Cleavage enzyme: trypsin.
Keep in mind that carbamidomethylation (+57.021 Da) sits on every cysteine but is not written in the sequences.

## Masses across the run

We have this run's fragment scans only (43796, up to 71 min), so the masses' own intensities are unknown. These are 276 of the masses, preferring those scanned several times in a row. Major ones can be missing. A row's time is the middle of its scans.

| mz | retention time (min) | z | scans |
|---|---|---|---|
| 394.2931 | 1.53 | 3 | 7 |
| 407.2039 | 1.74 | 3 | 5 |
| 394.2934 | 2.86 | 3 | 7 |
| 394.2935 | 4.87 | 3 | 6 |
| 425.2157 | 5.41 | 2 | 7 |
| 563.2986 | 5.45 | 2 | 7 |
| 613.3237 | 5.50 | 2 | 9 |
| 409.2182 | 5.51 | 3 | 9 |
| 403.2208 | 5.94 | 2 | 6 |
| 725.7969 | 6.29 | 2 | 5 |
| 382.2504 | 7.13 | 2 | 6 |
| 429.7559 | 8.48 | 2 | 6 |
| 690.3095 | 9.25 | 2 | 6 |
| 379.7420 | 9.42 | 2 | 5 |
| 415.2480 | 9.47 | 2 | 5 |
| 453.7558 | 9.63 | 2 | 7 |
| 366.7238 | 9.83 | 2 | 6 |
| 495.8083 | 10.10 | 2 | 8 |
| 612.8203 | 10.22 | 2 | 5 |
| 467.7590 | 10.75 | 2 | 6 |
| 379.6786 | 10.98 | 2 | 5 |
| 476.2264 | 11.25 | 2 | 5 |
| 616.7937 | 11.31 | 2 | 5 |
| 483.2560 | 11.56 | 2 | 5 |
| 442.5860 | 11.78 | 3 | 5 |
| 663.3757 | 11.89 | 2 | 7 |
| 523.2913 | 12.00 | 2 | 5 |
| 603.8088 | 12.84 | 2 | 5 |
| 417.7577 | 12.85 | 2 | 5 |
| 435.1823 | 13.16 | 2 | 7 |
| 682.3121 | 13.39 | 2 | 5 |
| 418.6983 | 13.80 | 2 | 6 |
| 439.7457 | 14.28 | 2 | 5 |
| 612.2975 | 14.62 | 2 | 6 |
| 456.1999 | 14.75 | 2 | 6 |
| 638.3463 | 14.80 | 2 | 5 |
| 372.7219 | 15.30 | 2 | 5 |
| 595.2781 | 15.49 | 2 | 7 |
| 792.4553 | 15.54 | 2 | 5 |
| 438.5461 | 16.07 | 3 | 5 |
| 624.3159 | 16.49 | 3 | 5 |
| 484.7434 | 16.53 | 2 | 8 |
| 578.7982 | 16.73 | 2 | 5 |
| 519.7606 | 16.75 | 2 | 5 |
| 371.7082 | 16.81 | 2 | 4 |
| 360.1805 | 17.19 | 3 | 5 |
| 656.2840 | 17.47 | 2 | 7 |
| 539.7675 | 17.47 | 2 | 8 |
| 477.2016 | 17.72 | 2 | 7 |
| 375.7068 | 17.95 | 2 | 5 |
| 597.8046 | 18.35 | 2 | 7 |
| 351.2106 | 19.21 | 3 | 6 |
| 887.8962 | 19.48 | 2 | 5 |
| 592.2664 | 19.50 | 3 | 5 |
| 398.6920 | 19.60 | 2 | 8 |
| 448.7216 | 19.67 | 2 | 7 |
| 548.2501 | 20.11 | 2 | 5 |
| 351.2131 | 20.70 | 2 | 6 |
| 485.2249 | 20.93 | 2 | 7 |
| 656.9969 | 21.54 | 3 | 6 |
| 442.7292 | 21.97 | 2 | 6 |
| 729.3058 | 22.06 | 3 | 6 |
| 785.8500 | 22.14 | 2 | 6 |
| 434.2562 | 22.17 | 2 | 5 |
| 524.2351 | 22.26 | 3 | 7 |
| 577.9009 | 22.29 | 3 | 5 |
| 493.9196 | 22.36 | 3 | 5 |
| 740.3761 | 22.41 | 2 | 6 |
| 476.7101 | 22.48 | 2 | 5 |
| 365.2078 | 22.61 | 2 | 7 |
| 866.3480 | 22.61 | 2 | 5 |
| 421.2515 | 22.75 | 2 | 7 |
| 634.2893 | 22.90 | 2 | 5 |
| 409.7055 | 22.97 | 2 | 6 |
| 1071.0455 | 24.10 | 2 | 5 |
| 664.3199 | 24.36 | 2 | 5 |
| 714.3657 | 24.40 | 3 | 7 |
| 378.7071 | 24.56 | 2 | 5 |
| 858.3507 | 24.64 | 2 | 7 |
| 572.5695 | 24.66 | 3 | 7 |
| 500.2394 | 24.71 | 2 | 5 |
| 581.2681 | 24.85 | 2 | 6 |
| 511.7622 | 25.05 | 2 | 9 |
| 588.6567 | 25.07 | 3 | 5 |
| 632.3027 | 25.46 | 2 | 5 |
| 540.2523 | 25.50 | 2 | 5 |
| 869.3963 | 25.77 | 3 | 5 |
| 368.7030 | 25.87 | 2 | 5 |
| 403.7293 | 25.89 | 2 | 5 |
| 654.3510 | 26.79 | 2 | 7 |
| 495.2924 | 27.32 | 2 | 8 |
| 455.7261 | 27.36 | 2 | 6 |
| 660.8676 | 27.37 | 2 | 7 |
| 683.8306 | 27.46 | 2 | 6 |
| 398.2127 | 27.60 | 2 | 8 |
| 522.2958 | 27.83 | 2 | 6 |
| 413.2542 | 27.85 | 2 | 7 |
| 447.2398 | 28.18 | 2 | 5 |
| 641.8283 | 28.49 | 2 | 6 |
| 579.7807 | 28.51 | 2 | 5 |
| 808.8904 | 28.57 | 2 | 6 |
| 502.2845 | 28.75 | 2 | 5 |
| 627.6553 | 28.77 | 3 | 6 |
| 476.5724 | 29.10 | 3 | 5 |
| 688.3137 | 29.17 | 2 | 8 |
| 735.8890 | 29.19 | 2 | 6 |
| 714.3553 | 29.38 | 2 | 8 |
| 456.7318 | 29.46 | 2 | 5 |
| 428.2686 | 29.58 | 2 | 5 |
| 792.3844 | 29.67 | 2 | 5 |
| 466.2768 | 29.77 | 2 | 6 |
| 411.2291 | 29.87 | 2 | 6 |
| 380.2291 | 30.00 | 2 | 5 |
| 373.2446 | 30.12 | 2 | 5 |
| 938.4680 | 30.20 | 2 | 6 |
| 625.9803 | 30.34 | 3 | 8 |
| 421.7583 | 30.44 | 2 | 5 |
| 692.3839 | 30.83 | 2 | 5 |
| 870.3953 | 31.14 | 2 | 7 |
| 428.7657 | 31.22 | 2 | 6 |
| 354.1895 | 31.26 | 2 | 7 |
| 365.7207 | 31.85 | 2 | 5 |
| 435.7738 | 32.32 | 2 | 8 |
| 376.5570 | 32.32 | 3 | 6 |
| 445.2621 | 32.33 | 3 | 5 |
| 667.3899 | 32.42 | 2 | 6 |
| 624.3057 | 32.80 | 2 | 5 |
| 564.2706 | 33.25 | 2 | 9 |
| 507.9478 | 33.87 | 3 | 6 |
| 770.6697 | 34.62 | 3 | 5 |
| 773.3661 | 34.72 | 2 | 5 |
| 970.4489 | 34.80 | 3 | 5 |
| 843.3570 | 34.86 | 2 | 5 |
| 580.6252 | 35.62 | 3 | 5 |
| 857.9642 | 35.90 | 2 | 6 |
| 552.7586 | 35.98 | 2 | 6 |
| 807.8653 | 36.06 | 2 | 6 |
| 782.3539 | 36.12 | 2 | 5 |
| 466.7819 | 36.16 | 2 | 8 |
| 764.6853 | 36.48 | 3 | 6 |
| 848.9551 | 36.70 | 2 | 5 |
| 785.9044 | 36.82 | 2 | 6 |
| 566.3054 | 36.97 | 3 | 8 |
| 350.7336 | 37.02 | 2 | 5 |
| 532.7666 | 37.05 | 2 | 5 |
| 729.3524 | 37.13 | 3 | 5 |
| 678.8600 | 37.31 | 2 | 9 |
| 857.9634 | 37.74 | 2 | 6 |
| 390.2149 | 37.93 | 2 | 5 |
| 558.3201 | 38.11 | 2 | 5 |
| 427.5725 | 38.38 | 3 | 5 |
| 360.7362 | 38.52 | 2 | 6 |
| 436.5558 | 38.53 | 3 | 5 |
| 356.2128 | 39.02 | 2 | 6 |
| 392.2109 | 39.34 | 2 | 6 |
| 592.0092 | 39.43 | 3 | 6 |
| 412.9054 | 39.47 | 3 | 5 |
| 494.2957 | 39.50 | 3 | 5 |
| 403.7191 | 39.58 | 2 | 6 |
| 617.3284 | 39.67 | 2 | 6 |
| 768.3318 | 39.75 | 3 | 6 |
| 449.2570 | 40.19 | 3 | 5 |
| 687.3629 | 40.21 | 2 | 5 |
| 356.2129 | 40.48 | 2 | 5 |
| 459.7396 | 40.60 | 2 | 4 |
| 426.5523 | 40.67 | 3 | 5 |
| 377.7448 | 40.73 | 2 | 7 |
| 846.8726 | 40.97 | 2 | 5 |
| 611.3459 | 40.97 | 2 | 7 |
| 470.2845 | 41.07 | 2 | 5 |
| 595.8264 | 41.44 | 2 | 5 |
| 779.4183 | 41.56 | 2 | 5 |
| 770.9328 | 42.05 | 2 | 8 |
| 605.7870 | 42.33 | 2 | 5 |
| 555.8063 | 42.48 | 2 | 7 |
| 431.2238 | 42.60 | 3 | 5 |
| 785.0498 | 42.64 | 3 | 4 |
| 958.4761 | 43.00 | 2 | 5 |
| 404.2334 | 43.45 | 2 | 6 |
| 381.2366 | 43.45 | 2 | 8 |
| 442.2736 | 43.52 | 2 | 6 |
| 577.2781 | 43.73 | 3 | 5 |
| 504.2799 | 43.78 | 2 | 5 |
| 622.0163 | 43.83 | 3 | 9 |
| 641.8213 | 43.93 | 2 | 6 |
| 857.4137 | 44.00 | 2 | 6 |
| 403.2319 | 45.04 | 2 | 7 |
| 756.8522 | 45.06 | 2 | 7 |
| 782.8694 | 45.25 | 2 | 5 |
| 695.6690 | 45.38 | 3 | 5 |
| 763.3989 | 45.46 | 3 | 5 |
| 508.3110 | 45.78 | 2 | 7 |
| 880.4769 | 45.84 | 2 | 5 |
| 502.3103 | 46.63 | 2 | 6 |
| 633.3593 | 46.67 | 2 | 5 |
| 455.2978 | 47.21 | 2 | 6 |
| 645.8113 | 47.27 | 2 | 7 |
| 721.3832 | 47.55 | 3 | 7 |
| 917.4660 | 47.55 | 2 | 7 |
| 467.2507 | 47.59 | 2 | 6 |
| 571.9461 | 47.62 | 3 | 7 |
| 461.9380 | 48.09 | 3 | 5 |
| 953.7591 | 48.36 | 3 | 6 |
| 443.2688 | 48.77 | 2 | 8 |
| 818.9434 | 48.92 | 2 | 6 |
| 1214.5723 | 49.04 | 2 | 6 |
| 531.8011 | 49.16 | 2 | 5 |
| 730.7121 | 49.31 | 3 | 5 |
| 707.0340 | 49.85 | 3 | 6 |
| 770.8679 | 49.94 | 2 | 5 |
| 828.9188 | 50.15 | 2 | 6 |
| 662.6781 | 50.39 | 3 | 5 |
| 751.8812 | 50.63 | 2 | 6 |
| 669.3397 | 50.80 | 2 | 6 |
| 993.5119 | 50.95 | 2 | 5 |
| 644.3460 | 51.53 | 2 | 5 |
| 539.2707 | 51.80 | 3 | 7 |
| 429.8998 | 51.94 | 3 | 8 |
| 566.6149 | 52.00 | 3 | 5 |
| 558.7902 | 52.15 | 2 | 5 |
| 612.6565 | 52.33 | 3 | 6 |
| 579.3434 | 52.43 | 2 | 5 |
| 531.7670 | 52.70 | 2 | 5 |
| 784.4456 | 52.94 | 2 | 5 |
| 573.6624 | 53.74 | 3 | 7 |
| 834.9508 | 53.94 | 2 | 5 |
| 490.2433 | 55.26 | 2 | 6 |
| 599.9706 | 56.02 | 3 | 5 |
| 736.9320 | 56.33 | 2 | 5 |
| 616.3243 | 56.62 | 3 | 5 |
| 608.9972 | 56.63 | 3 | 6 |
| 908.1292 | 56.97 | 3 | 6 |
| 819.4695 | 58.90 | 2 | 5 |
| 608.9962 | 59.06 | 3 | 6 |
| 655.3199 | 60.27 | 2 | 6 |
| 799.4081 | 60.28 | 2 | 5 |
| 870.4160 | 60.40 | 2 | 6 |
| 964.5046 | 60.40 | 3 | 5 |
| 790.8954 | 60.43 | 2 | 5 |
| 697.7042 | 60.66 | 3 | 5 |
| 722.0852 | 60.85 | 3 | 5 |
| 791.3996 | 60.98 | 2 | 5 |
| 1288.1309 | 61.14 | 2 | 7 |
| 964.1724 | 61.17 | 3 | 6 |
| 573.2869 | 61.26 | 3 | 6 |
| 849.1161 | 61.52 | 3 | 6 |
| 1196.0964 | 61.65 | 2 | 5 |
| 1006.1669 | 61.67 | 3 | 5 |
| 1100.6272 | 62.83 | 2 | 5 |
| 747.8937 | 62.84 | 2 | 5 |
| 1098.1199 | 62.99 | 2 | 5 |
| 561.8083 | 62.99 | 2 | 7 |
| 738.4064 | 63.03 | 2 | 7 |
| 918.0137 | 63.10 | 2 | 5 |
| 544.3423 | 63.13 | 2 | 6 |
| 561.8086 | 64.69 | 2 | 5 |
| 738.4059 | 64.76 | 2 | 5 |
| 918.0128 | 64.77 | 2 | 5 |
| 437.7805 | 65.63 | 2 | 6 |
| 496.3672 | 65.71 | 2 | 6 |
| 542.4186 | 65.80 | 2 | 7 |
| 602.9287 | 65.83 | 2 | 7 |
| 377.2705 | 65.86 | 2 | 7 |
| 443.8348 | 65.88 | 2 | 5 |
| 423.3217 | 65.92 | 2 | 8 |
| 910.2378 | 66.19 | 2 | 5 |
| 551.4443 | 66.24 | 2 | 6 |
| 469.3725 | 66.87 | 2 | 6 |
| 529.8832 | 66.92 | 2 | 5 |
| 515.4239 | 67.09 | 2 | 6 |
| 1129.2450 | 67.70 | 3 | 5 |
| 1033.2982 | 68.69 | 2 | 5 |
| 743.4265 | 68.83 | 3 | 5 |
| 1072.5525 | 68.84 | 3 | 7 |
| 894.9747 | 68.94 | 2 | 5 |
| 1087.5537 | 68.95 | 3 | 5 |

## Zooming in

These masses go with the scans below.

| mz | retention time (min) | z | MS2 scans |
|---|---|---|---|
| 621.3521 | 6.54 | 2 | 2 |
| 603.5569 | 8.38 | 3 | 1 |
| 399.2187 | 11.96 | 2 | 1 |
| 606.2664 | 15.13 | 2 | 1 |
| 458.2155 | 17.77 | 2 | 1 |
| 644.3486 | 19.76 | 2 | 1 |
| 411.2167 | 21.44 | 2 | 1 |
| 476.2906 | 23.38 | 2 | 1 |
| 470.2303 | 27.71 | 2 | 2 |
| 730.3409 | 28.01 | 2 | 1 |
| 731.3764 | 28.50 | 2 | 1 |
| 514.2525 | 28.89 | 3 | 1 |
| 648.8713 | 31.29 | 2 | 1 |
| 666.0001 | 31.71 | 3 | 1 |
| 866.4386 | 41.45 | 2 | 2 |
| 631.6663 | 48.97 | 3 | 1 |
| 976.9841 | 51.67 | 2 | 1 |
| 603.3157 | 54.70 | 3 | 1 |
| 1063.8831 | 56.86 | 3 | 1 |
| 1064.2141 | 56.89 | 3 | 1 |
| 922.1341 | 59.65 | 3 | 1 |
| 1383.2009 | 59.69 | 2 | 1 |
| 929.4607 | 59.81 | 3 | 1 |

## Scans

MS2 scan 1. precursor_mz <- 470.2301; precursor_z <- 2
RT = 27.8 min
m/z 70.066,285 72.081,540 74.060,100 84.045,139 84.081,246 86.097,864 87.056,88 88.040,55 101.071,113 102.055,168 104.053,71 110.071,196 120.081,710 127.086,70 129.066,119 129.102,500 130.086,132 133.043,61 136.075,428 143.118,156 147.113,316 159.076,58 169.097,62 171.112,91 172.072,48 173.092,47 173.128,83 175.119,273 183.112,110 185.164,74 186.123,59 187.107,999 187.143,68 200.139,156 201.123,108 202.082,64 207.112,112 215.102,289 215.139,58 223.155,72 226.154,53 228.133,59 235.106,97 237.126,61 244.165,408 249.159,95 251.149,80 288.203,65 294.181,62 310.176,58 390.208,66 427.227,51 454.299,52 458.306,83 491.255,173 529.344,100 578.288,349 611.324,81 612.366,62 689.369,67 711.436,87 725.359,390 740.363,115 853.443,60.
Proposed peptides:
  DVFSTTNR	98%
Annotated peaks: 175.119 y1 +R, 390.208 y3 +TN, 491.255 y4 +T, 578.288 y5 +S, 725.359 y6 +F, 215.102 b2 +DV, 237.126 y4-H2O 2+, 88.040 a1, 187.107 a2, 72.081 V immonium, 74.060 T immonium, 87.056 N immonium, 120.081 F immonium

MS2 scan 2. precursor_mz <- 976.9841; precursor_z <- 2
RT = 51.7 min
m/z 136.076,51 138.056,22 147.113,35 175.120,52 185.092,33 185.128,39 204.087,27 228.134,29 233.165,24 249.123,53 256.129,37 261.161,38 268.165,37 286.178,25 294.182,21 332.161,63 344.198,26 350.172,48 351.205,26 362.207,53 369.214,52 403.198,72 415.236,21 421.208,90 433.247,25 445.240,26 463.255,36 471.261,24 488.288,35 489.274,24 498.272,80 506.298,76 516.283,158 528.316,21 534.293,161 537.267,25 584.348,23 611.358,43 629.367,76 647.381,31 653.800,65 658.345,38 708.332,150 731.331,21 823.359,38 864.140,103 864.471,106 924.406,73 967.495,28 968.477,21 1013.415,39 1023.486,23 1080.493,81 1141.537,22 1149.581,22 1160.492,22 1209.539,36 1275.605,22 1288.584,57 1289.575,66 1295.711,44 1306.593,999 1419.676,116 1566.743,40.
Proposed peptides:
  IATTFIPEGVTDGNGGEFK	99%
Annotated peaks: 147.113 y1 +K, 294.182 y2 +F, 537.267 y5 +GGE, 708.332 y7 +GN, 823.359 y8 +D, 924.406 y9 +T, 1080.493 y11 +GV, 1209.539 y12 +E, 1306.593 y13 +P, 653.800 y13 2+, 1419.676 y14 +I, 1566.743 y15 +F, 185.128 b2 +IA, 286.178 b3 +T, 534.293 b5 +TF, 647.381 b6 +I, 1288.584 y13-H2O, 1289.575 y13-NH3, 268.165 b3-H2O, 369.214 b4-H2O, 516.283 b5-H2O, 629.367 b6-H2O, 506.298 a5, 968.477 precursor-NH3 2+, 233.165 internal-FI-CO, 249.123 internal-TF, 261.161 internal-FI, 332.161 internal-TTF-H2O, 344.198 internal-TFI-H2O, 350.172 internal-TTF, 362.207 internal-TFI, 421.208 internal-ATTF, 463.255 internal-TTFI

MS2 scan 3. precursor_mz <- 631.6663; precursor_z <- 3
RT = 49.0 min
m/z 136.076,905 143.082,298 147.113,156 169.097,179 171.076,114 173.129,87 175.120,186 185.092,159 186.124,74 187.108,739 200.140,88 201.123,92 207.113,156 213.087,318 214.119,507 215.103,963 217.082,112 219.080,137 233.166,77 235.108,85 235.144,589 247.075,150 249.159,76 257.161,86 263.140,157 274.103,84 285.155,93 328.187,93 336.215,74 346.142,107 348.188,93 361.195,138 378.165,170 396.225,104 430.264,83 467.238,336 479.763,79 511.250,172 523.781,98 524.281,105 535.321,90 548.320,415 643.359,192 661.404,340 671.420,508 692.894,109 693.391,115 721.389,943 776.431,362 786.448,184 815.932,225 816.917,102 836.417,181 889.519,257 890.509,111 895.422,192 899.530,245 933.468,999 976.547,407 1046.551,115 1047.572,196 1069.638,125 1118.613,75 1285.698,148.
Proposed peptides:
  YVDMVSEGILDPAKVTR	99%
Annotated peaks: 175.120 y1 +R, 671.420 y6, 336.215 y6 2+, 786.448 y7 +D, 899.530 y8 +L, 1069.638 y10 +GI, 535.321 y10 2+, 1285.698 y12 +SE, 643.359 y12 2+, 692.894 y13 2+ +V, 815.932 y15 2+ +DM, 263.140 b2 +YV, 378.165 b3 +D, 235.144 a2, 274.103 internal-SEG, 346.142 internal-VDM, 136.076 Y immonium, 693.391 y13 2+ 13C

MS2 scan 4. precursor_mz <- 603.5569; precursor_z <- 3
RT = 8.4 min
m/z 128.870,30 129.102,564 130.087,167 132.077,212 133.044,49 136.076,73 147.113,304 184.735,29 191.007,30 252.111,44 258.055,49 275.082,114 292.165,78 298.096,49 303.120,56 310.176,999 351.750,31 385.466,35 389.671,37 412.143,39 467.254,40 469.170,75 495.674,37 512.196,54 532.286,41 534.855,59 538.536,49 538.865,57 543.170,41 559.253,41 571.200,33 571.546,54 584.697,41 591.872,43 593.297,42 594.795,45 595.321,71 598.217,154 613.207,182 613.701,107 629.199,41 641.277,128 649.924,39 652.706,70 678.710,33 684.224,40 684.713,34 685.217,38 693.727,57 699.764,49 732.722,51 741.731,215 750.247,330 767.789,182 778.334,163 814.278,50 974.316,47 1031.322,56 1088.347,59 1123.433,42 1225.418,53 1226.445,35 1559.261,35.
Proposed peptides:
  NCHNCGGACHSEDYK	90%
Annotated peaks: 147.113 y1 +K, 310.176 y2 +Y, 641.277 y5 +SED, 778.334 y6 +H, 389.671 y6 2+, 1123.433 y10, 767.789 y13 2+ +HNC, 512.196 y13 3+, 275.082 b2 +NC, 412.143 b3 +H, 1031.322 b9, 584.697 b10 2+ +H, 750.247 b13 2+ +SED, 129.102 y1-H2O, 130.087 y1-NH3, 292.165 y2-H2O, 258.055 b2-NH3, 684.224 b12-NH3 2+, 741.731 b13-NH3 2+, 252.111 internal-HN, 298.096 internal-CH, 469.170 internal-HSED, 133.044 C(cam) immonium, 136.076 Y immonium

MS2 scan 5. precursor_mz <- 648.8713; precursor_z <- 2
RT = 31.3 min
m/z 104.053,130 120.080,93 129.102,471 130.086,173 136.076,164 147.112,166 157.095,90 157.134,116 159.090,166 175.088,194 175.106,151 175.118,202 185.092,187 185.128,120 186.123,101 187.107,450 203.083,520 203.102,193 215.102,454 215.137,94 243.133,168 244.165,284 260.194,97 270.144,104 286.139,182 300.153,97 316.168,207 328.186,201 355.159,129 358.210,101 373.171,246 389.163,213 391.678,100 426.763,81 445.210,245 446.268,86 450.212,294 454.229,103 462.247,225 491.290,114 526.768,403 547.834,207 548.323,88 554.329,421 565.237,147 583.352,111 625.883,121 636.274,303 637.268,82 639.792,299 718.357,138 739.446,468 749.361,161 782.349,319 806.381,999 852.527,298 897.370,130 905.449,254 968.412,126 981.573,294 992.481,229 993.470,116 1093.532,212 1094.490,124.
Proposed peptides:
  MAIELGKPVNPK	99%
Annotated peaks: 147.112 y1 +K, 244.165 y2 +P, 358.210 y3 +N, 554.329 y5 +PV, 739.446 y7 +GK, 852.527 y8 +L, 426.763 y8 2+, 981.573 y9 +E, 491.290 y9 2+, 547.834 y10 2+ +I, 583.352 y11 2+ +A, 203.083 b2 +MA, 316.168 b3 +I, 445.210 b4 +E, 129.102 y1-H2O, 130.086 y1-NH3, 175.088 a2, 300.153 internal-ELG, 104.053 M immonium

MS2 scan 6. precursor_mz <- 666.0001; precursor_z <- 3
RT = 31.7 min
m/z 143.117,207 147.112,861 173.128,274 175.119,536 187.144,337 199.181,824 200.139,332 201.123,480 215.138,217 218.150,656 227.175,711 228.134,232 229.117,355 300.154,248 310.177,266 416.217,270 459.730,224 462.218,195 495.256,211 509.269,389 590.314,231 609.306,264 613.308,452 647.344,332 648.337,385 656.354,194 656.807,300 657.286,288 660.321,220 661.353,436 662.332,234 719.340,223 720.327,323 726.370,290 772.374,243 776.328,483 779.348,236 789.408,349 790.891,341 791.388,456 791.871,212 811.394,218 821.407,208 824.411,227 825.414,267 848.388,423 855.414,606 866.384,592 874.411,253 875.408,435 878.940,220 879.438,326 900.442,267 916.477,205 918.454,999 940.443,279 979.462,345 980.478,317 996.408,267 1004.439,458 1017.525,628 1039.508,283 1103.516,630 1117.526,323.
Proposed peptides:
  SAKEESFSIVEQAKDEAK	99%
Annotated peaks: 147.112 y1 +K, 218.150 y2 +A, 462.218 y4 +DE, 590.314 y5 +K, 661.353 y6 +A, 789.408 y7 +Q, 918.454 y8 +E, 459.730 y8 2+, 1017.525 y9 +V, 509.269 y9 2+, 726.370 y13 2+, 790.891 y14 2+ +E, 855.414 y15 2+ +E, 613.308 y16 3+ +K, 416.217 b4, 779.348 b7 +ESF, 866.384 b8 +S, 979.462 b9 +I, 825.414 b15 2+, 200.139 y2-H2O, 201.123 y2-NH3, 772.374 y7-NH3, 900.442 y8-H2O, 848.388 b8-H2O, 660.321 precursor-NH3 3+, 229.117 internal-VE, 791.388 y14 2+ 13C

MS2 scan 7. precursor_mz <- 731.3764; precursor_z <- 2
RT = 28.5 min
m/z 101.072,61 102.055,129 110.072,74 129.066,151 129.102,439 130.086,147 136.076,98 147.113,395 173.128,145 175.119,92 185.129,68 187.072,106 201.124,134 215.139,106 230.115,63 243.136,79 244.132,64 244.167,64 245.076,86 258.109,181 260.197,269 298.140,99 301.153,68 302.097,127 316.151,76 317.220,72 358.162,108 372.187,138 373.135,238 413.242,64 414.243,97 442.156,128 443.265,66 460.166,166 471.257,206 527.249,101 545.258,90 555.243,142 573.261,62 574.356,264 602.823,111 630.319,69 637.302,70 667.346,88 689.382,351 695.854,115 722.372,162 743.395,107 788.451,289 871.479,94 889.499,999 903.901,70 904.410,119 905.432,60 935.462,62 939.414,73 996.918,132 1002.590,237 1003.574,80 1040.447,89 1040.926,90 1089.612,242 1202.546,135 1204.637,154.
Proposed peptides:
  AGEDSITVDGKEIK	99%
Annotated peaks: 147.113 y1 +K, 260.197 y2 +I, 574.356 y5 +GKE, 689.382 y6 +D, 788.451 y7 +V, 889.499 y8 +T, 1002.590 y9 +I, 1089.612 y10 +S, 1204.637 y11 +D, 602.823 y11 2+, 667.346 y12 2+ +E, 695.854 y13 2+ +G, 129.066 b2 +AG, 258.109 b3 +E, 373.135 b4 +D, 460.166 b5 +S, 1202.546 b12, 129.102 y1-H2O, 130.086 y1-NH3, 871.479 y8-H2O, 442.156 b5-H2O, 555.243 b6-H2O, 101.072 a2, 230.115 a3, 722.372 precursor-H2O 2+, 173.128 internal-SI-CO, 187.072 internal-GE, 201.124 internal-SI, 215.139 internal-IT, 245.076 internal-ED, 298.140 internal-DSI-H2O, 302.097 internal-GED, 316.151 internal-DSI, 102.055 E immonium

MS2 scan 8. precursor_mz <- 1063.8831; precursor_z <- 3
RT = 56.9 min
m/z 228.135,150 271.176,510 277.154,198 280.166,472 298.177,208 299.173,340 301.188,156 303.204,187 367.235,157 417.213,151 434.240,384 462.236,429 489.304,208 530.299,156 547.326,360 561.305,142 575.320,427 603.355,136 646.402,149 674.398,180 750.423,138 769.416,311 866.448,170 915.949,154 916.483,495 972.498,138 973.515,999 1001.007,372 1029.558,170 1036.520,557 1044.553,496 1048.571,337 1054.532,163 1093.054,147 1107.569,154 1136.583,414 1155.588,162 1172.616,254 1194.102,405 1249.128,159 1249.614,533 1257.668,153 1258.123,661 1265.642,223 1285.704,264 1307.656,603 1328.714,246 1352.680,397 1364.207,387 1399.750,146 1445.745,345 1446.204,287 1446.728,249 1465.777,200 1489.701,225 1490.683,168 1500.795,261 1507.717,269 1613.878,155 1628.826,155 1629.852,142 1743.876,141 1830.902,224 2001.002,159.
Proposed peptides:
  AGGIYLVQDSIAGLSDYLSGTNKDFSNVGVK selected as M+1	99%
Annotated peaks: 303.204 y3 +GVK, 603.355 y6 +SNV, 750.423 y7 +F, 1107.569 y10 +NKD, 1265.642 y12 +GT, 1352.680 y13 +S, 1465.777 y14 +L, 1628.826 y15 +Y, 1743.876 y16 +D, 1830.902 y17 +S, 915.949 y17 2+, 972.498 y18 2+ +L, 2001.002 y19 +G, 1001.007 y19 2+, 1036.520 y20 2+ +A, 1093.054 y21 2+ +I, 1136.583 y22 2+ +S, 1194.102 y23 2+ +D, 1258.123 y24 2+ +Q, 1307.656 y25 2+ +V, 1364.207 y26 2+ +L, 299.173 b4, 462.236 b5 +Y, 575.320 b6 +L, 674.398 b7 +V, 1445.745 b15, 1249.128 y24-H2O 2+, 1249.614 y24-NH3 2+, 271.176 a4, 434.240 a5, 547.326 a6, 228.135 internal-VQ, 277.154 internal-IY

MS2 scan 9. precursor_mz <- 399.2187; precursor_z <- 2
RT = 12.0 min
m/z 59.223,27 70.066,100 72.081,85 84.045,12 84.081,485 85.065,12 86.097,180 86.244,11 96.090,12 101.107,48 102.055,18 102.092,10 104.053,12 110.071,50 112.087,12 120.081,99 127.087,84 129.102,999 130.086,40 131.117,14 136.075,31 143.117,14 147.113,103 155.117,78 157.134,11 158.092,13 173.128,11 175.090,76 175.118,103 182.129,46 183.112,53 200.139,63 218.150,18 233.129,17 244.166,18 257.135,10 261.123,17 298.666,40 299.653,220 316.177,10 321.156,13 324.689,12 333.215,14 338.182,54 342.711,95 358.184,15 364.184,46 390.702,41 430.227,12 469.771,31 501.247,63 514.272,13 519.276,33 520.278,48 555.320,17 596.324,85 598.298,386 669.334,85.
Proposed peptides: not identified

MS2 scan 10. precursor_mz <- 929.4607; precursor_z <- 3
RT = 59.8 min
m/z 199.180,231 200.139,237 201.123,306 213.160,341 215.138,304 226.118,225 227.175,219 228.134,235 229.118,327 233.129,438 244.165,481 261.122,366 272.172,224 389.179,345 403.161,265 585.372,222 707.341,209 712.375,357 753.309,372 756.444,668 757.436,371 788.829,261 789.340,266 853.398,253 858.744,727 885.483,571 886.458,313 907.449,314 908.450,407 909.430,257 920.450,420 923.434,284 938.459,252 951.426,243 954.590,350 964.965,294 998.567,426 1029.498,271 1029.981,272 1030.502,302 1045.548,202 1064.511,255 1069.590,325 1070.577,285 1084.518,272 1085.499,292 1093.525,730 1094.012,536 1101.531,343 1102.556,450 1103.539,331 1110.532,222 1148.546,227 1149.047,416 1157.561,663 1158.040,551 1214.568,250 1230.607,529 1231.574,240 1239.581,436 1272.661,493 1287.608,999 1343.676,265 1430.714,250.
Proposed peptides:
  VLPYQQEDFEGLFEALEGNPVTIR and a sodium ion in place of a proton (+21.982 Da), position not fixed by the fragments	40%
Annotated peaks: 585.372 y5, 756.444 y7 +GN, 885.483 y8 +E, 998.567 y9 +L, 1069.590 y10 +A, 907.449 y16 2+, 964.965 y17 2+ +D, 1029.498 y18 2+ +E, 1093.525 y19 2+ +Q, 1157.561 y20 2+ +Q, 1287.608 y22 2+ +PY, 858.744 y22 3+, 213.160 b2 +VL, 1084.518 y19-H2O 2+, 1148.546 y20-H2O 2+, 1149.047 y20-NH3 2+, 712.375 b6-NH3, 389.179 internal-PYQ

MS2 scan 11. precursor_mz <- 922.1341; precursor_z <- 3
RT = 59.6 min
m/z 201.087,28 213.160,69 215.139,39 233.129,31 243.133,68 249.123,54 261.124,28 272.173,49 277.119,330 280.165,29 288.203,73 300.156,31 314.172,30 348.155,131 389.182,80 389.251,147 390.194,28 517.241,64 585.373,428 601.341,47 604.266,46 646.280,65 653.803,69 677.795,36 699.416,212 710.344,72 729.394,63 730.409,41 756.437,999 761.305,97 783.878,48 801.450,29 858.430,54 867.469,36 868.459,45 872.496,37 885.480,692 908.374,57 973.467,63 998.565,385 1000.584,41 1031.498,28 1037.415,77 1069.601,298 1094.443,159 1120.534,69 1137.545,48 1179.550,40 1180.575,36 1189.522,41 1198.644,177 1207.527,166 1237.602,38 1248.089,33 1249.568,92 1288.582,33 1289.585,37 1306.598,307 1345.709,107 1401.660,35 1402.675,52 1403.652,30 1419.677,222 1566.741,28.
Proposed peptides:
  VLPYQQEDFEGLFEALEGNPVTIR	99%
Annotated peaks: 288.203 y2 +IR, 389.251 y3 +T, 585.373 y5 +PV, 699.416 y6 +N, 756.437 y7 +G, 885.480 y8 +E, 998.565 y9 +L, 1069.601 y10 +A, 1198.644 y11 +E, 1345.709 y12 +F, 213.160 b2 +VL, 601.341 b5 +PYQ, 729.394 b6 +Q, 858.430 b7 +E, 973.467 b8 +D, 1120.534 b9 +F, 1249.568 b10 +E, 1306.598 b11 +G, 1419.677 b12 +L, 1566.741 b13 +F, 867.469 y8-H2O, 868.459 y8-NH3, 1288.582 b11-H2O, 1401.660 b12-H2O, 201.087 internal-EA, 215.139 internal-TI, 233.129 internal-PY-CO, 243.133 internal-LE, 249.123 internal-FE-CO, 261.124 internal-PY, 277.119 internal-FE, 300.156 internal-EGL, 314.172 internal-EAL, 348.155 internal-FEA, 389.182 internal-PYQ, 517.241 internal-PYQQ, 646.280 internal-PYQQE, 1289.585 b11-H2O 13C, 1402.675 b12-H2O 13C

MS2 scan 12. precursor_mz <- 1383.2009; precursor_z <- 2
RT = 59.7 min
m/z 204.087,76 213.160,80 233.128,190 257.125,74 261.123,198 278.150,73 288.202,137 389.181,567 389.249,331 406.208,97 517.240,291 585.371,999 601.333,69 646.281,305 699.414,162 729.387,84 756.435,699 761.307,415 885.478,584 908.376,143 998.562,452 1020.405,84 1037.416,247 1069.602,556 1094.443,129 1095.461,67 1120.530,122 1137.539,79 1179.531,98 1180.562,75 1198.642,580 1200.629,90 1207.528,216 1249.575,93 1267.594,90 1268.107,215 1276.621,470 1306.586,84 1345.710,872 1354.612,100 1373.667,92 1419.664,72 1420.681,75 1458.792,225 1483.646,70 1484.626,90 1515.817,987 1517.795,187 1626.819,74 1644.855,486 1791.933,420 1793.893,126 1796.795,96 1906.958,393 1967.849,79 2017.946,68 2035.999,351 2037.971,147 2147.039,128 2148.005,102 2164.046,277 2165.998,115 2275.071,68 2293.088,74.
Proposed peptides:
  VLPYQQEDFEGLFEALEGNPVTIR selected as M+1	99%
Annotated peaks: 288.202 y2 +IR, 389.249 y3 +T, 585.371 y5 +PV, 699.414 y6 +N, 756.435 y7 +G, 885.478 y8 +E, 998.562 y9 +L, 1069.602 y10 +A, 1198.642 y11 +E, 1345.710 y12 +F, 1458.792 y13 +L, 1515.817 y14 +G, 1644.855 y15 +E, 1791.933 y16 +F, 1906.958 y17 +D, 2035.999 y18 +E, 2164.046 y19 +Q, 1276.621 y22 2+ +PYQ, 213.160 b2 +VL, 601.333 b5 +PYQ, 729.387 b6 +Q, 1120.530 b9 +EDF, 1249.575 b10 +E, 1306.586 b11 +G, 1419.664 b12 +L, 2147.039 y19-NH3, 2275.071 y20-NH3, 1268.107 y22-NH3 2+, 233.128 internal-PY-CO, 257.125 internal-QQ, 261.123 internal-PY, 389.181 internal-PYQ, 517.240 internal-PYQQ, 646.281 internal-PYQQE, 761.307 internal-PYQQED

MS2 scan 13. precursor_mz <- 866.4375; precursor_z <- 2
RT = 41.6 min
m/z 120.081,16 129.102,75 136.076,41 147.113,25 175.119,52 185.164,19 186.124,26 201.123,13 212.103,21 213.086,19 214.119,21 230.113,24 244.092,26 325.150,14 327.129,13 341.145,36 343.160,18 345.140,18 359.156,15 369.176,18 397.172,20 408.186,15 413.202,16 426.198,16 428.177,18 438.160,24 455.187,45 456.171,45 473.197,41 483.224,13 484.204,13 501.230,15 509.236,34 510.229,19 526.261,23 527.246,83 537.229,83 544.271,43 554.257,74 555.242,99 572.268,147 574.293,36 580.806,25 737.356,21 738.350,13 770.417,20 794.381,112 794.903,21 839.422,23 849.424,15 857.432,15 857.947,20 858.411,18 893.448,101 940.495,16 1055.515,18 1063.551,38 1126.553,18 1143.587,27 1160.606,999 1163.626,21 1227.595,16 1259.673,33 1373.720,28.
Proposed peptides:
  AGTENVPGIVGYGAAAER	99%
Annotated peaks: 175.119 y1 +R, 574.293 y6, 737.356 y7 +Y, 794.381 y8 +G, 893.448 y9 +V, 1063.551 y11 +GI, 1160.606 y12 +P, 580.806 y12 2+, 1259.673 y13 +V, 1373.720 y14 +N, 230.113 b3 +AGT, 359.156 b4 +E, 473.197 b5 +N, 572.268 b6 +V, 839.422 b9 +PGI, 1143.587 y12-NH3, 212.103 b3-H2O, 341.145 b4-H2O, 455.187 b5-H2O, 456.171 b5-NH3, 554.257 b6-H2O, 555.242 b6-NH3, 544.271 a6, 857.432 precursor-H2O 2+, 186.124 internal-NV-CO, 214.119 internal-NV, 244.092 internal-EN, 325.150 internal-ENV-H2O, 327.129 internal-TEN-H2O, 343.160 internal-ENV, 345.140 internal-TEN, 136.076 Y immonium

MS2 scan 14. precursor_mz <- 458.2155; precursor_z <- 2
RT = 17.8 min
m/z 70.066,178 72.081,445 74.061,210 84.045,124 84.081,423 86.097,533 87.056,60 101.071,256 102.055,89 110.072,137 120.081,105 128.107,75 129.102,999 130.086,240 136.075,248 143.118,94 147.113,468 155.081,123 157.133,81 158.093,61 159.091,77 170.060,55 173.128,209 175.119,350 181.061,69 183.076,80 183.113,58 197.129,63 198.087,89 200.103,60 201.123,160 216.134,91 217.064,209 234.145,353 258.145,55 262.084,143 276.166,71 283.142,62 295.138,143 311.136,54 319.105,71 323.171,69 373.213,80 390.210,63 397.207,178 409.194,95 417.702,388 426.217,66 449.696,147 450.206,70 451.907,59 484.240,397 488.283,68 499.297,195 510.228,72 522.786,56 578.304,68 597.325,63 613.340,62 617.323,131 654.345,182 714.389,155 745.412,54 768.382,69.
Proposed peptides:
  M[+15.9949]NGLSYSK	99%
Annotated peaks: 147.113 y1 +K, 234.145 y2 +S, 397.207 y3 +Y, 484.240 y4 +S, 597.325 y5 +L, 654.345 y6 +G, 768.382 y7 +N, 262.084 b2 +M[+15.9949]N, 319.105 b3 +G, 129.102 y1-H2O, 130.086 y1-NH3, 216.134 y2-H2O, 198.087 b2-CH4SO, 426.217 precursor-CH4SO 2+, 449.696 precursor-NH3 2+, 258.145 internal-GLS, 84.081 K-NH3 immonium, 86.097 L/I immonium, 87.056 N immonium, 136.075 Y immonium

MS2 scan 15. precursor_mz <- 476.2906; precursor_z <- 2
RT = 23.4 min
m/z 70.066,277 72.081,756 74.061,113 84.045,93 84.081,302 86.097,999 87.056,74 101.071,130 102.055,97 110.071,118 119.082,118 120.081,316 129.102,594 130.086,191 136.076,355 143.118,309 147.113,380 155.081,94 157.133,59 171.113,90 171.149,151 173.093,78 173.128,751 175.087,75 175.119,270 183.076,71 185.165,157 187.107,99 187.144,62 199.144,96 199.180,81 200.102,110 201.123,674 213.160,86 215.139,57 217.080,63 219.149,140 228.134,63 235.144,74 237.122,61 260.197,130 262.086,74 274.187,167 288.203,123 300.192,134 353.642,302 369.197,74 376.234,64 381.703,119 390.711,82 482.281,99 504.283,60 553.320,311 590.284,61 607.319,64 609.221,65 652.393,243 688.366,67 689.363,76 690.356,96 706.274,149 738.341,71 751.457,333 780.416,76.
Proposed peptides:
  TVVVALGHR	99%
Annotated peaks: 175.119 y1 +R, 369.197 y3 +GH, 482.281 y4 +L, 553.320 y5 +A, 652.393 y6 +V, 751.457 y7 +V, 376.234 y7 2+, 201.123 b2 +TV, 300.192 b3 +V, 74.061 a1, 173.128 a2, 143.118 internal-VA-CO, 171.113 internal-VA, 171.149 internal-VV-CO, 199.144 internal-VV, 72.081 V immonium, 86.097 L/I immonium, 110.071 H immonium

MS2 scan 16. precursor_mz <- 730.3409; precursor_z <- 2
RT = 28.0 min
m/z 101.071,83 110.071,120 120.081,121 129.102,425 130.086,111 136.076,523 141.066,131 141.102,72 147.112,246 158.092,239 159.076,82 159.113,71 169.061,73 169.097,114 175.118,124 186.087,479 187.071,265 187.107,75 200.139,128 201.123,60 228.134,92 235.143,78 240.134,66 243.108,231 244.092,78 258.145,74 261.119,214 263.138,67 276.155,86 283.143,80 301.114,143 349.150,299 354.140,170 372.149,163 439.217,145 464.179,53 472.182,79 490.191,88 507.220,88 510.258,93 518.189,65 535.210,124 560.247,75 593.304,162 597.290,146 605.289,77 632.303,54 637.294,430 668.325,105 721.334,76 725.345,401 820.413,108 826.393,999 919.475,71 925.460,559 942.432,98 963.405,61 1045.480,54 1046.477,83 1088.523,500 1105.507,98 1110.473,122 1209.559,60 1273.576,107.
Proposed peptides:
  ADGQYVTGASAYEK	99%
Annotated peaks: 147.112 y1 +K, 276.155 y2 +E, 439.217 y3 +Y, 510.258 y4 +A, 597.290 y5 +S, 668.325 y6 +A, 725.345 y7 +G, 826.393 y8 +T, 925.460 y9 +V, 1088.523 y10 +Y, 187.071 b2 +AD, 244.092 b3 +G, 372.149 b4 +Q, 535.210 b5 +Y, 129.102 y1-H2O, 130.086 y1-NH3, 258.145 y2-H2O, 169.061 b2-H2O, 354.140 b4-H2O, 518.189 b5-NH3, 159.076 a2, 507.220 a5, 721.334 precursor-H2O 2+, 158.092 internal-GQ-CO, 186.087 internal-GQ, 201.123 internal-VT, 235.143 internal-YV-CO, 263.138 internal-YV, 301.114 internal-DGQ, 349.150 internal-GQY, 464.179 internal-DGQY, 101.071 Q immonium, 136.076 Y immonium

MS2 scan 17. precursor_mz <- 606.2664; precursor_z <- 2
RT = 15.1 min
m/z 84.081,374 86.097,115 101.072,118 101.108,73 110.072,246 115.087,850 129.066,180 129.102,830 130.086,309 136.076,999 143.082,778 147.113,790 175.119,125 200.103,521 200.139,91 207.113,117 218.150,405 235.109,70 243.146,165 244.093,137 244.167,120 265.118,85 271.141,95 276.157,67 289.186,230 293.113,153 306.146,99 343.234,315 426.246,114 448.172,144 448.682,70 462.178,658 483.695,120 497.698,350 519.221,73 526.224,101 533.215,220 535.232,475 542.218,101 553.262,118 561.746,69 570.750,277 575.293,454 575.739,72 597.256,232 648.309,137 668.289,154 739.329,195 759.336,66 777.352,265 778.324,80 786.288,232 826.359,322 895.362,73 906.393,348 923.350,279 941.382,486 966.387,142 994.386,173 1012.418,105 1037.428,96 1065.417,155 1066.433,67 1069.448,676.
Proposed peptides:
  AAGADSADNYEK	90%
Annotated peaks: 147.113 y1 +K, 276.157 y2 +E, 553.262 y4 +NY, 668.289 y5 +D, 739.329 y6 +A, 826.359 y7 +S, 941.382 y8 +D, 1012.418 y9 +A, 1069.448 y10 +G, 535.232 y10 2+, 570.750 y11 2+ +A, 143.082 b2 +AA, 200.103 b3 +G, 271.141 b4 +A, 1065.417 b11, 129.102 y1-H2O, 130.086 y1-NH3, 561.746 y11-H2O 2+, 526.224 b7-H2O, 115.087 a2, 243.146 a4, 597.256 precursor-H2O 2+, 101.072 internal-AG-CO, 129.066 internal-AG, 244.093 internal-GAD, 265.118 internal-YE-CO, 293.113 internal-YE, 84.081 K-NH3 immonium, 101.108 K immonium, 136.076 Y immonium

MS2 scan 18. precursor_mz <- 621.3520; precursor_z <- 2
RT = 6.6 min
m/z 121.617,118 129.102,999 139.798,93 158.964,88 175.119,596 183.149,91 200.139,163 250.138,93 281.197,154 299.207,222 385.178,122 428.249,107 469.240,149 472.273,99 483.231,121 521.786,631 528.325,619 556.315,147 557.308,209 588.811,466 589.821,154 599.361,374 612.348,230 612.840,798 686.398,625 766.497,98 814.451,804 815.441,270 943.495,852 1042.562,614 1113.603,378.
Proposed peptides:
  KAVEQSAPQKR	99%
Annotated peaks: 175.119 y1 +R, 528.325 y4 +PQK, 599.361 y5 +A, 686.398 y6 +S, 814.451 y7 +Q, 943.495 y8 +E, 1042.562 y9 +V, 521.786 y9 2+, 1113.603 y10 +A, 557.308 y10 2+, 200.139 b2 +KA, 299.207 b3 +V, 428.249 b4 +E, 556.315 b5 +Q, 281.197 b3-H2O, 612.348 precursor-H2O 2+, 612.840 precursor-NH3 2+

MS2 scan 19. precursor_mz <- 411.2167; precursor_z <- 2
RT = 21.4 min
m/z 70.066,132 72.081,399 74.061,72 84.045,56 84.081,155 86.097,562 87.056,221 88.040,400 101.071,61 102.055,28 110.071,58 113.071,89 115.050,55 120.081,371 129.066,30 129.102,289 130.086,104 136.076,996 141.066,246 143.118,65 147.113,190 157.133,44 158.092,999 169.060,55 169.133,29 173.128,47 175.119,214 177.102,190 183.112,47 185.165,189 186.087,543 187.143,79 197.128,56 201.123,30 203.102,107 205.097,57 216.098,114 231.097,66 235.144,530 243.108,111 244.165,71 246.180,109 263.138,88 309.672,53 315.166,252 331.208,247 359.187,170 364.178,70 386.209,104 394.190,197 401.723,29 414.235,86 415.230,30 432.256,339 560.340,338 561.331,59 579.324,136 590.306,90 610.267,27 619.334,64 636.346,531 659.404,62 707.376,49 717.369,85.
Proposed peptides:
  NAGFTGVR	99%
Annotated peaks: 175.119 y1 +R, 331.208 y3 +GV, 432.256 y4 +T, 579.324 y5 +F, 636.346 y6 +G, 707.376 y7 +A, 186.087 b2 +NA, 243.108 b3 +G, 415.230 y4-NH3, 309.672 y6-H2O 2+, 169.060 b2-NH3, 87.056 a1, 158.092 a2, 72.081 V immonium, 74.061 T immonium, 120.081 F immonium

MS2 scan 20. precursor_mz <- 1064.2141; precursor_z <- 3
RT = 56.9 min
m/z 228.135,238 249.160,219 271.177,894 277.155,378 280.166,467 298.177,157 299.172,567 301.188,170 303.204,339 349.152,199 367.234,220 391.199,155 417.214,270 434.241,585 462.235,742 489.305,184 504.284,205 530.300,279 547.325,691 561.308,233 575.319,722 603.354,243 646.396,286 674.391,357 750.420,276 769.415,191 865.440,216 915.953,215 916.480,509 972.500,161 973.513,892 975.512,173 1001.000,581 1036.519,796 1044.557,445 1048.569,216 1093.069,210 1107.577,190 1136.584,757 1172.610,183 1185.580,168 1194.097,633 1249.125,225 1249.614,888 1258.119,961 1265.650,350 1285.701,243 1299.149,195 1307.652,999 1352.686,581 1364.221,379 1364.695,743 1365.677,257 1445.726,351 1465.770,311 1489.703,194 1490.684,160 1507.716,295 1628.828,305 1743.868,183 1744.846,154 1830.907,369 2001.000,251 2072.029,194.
Proposed peptides:
  AGGIYLVQDSIAGLSDYLSGTNKDFSNVGVK selected as M+2	98%
Annotated peaks: 303.204 y3 +GVK, 603.354 y6 +SNV, 750.420 y7 +F, 865.440 y8 +D, 1107.577 y10 +NK, 1265.650 y12 +GT, 1352.686 y13 +S, 1465.770 y14 +L, 1628.828 y15 +Y, 1743.868 y16 +D, 1830.907 y17 +S, 915.953 y17 2+, 972.500 y18 2+ +L, 2001.000 y19 +G, 1001.000 y19 2+, 2072.029 y20 +A, 1036.519 y20 2+, 1093.069 y21 2+ +I, 1136.584 y22 2+ +S, 1194.097 y23 2+ +D, 1258.119 y24 2+ +Q, 1307.652 y25 2+ +V, 1364.221 y26 2+ +L, 1445.726 y27 2+ +Y, 299.172 b4, 462.235 b5 +Y, 575.319 b6 +L, 674.391 b7 +V, 975.512 y9-H2O, 1185.580 y23-NH3 2+, 1249.125 y24-H2O 2+, 1249.614 y24-NH3 2+, 1299.149 y25-NH3 2+, 271.177 a4, 434.241 a5, 547.325 a6, 646.396 a7, 228.135 internal-VQ, 249.160 internal-IY-CO, 277.155 internal-IY, 349.152 internal-FSN, 391.199 internal-KDF, 504.284 internal-YLVQ

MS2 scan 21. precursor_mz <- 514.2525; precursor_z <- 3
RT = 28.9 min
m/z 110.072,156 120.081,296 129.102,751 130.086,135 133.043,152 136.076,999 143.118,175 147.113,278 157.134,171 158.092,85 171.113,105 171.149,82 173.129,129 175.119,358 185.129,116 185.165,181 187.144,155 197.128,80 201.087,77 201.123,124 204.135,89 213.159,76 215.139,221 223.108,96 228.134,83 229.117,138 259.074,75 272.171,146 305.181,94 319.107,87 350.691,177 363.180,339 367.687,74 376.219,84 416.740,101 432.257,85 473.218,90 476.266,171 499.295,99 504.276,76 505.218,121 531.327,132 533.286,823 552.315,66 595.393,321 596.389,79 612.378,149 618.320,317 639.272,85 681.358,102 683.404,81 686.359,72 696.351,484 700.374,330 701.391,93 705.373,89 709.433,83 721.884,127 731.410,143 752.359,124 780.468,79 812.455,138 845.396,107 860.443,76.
Proposed peptides:
  LTKDDGSQYGLGMR	90%
Annotated peaks: 175.119 y1 +R, 363.180 y3 +GM, 476.266 y4 +L, 533.286 y5 +G, 696.351 y6 +Y, 215.139 b2 +LT, 845.396 b8, 158.092 y1-NH3, 197.128 b2-H2O, 187.144 a2, 228.134 internal-GLG, 136.076 Y immonium

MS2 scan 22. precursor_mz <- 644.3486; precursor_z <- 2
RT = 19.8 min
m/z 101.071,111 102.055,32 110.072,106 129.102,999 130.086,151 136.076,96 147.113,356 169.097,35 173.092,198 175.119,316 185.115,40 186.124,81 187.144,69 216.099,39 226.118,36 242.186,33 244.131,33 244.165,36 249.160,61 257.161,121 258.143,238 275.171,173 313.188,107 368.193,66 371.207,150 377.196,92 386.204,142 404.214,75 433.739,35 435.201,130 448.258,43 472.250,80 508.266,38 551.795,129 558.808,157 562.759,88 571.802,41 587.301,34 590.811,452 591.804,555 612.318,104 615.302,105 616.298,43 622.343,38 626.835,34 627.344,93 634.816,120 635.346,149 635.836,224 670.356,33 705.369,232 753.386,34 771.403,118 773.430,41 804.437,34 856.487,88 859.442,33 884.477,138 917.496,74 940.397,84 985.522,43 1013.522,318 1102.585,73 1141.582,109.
Proposed peptides:
  RVDTPTTLEQK	99%
Annotated peaks: 147.113 y1 +K, 275.171 y2 +Q, 404.214 y3 +E, 917.496 y8, 371.207 b3 +RVD, 472.250 b4 +T, 670.356 b6 +PT, 771.403 b7 +T, 386.204 b7 2+, 884.477 b8 +L, 1013.522 b9 +E, 1141.582 b10 +Q, 129.102 y1-H2O, 130.086 y1-NH3, 257.161 y2-H2O, 258.143 y2-NH3, 753.386 b7-H2O, 377.196 b7-H2O 2+, 433.739 b8-H2O 2+, 856.487 a8, 635.346 precursor-H2O 2+, 635.836 precursor-NH3 2+, 101.071 Q immonium, 102.055 E immonium

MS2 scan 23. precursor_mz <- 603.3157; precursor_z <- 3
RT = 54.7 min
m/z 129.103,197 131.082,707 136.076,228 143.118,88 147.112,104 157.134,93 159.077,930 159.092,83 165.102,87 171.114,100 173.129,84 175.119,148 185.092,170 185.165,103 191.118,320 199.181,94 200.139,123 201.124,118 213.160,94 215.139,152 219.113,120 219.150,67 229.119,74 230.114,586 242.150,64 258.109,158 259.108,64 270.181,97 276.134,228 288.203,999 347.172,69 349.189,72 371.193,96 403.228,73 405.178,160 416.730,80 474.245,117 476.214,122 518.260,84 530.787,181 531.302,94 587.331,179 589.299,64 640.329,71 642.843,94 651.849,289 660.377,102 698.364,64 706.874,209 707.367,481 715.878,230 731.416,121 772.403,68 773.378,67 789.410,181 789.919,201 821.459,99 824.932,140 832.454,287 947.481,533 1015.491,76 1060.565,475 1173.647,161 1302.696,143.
Proposed peptides:
  SAAFQEIIDTAEKDLR selected as M+1	99%
Annotated peaks: 175.119 y1 +R, 288.203 y2 +L, 403.228 y3 +D, 832.454 y7, 416.730 y7 2+, 947.481 y8 +D, 474.245 y8 2+, 1060.565 y9 +I, 530.787 y9 2+, 1173.647 y10 +I, 587.331 y10 2+, 1302.696 y11 +E, 651.849 y11 2+, 715.878 y12 2+ +Q, 789.410 y13 2+ +F, 824.932 y14 2+ +A, 159.077 b2 +SA, 230.114 b3 +A, 642.843 y11-H2O 2+, 706.874 y12-H2O 2+, 707.367 y12-NH3 2+, 131.082 a2, 191.118 internal-AF-CO, 201.124 internal-ID-CO, 219.113 internal-AF, 229.119 internal-ID, 258.109 internal-QE, 276.134 internal-FQ, 347.172 internal-AFQ, 371.193 internal-QEI, 405.178 internal-FQE, 476.214 internal-AFQE, 518.260 internal-FQEI, 789.919 y13 2+ 13C

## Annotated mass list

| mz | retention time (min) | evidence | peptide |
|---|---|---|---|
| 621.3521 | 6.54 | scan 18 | KAVEQSAPQKR |
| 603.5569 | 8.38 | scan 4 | NCHNCGGACHSEDYK |
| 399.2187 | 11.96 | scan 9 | unknown |
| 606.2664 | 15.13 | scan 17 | AAGADSADNYEK |
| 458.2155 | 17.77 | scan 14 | M[+15.9949]NGLSYSK |
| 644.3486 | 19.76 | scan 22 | RVDTPTTLEQK |
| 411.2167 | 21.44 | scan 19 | NAGFTGVR |
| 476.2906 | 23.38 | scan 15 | TVVVALGHR |
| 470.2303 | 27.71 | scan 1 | DVFSTTNR |
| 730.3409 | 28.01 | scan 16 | ADGQYVTGASAYEK |
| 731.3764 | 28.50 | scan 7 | AGEDSITVDGKEIK |
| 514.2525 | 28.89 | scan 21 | LTKDDGSQYGLGMR |
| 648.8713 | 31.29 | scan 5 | MAIELGKPVNPK |
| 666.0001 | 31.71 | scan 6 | SAKEESFSIVEQAKDEAK |
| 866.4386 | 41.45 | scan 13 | AGTENVPGIVGYGAAAER |
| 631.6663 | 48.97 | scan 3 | YVDMVSEGILDPAKVTR |
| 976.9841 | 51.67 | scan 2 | IATTFIPEGVTDGNGGEFK |
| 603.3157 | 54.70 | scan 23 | SAAFQEIIDTAEKDLR selected as M+1 |
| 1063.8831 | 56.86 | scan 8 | AGGIYLVQDSIAGLSDYLSGTNKDFSNVGVK selected as M+1 |
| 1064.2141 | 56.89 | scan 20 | AGGIYLVQDSIAGLSDYLSGTNKDFSNVGVK selected as M+2 |
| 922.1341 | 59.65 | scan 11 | VLPYQQEDFEGLFEALEGNPVTIR |
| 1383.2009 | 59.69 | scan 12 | VLPYQQEDFEGLFEALEGNPVTIR selected as M+1 |
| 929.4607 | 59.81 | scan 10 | VLPYQQEDFEGLFEALEGNPVTIR + a sodium ion in place of a proton (+21.982 Da) (site open) (only a guess) |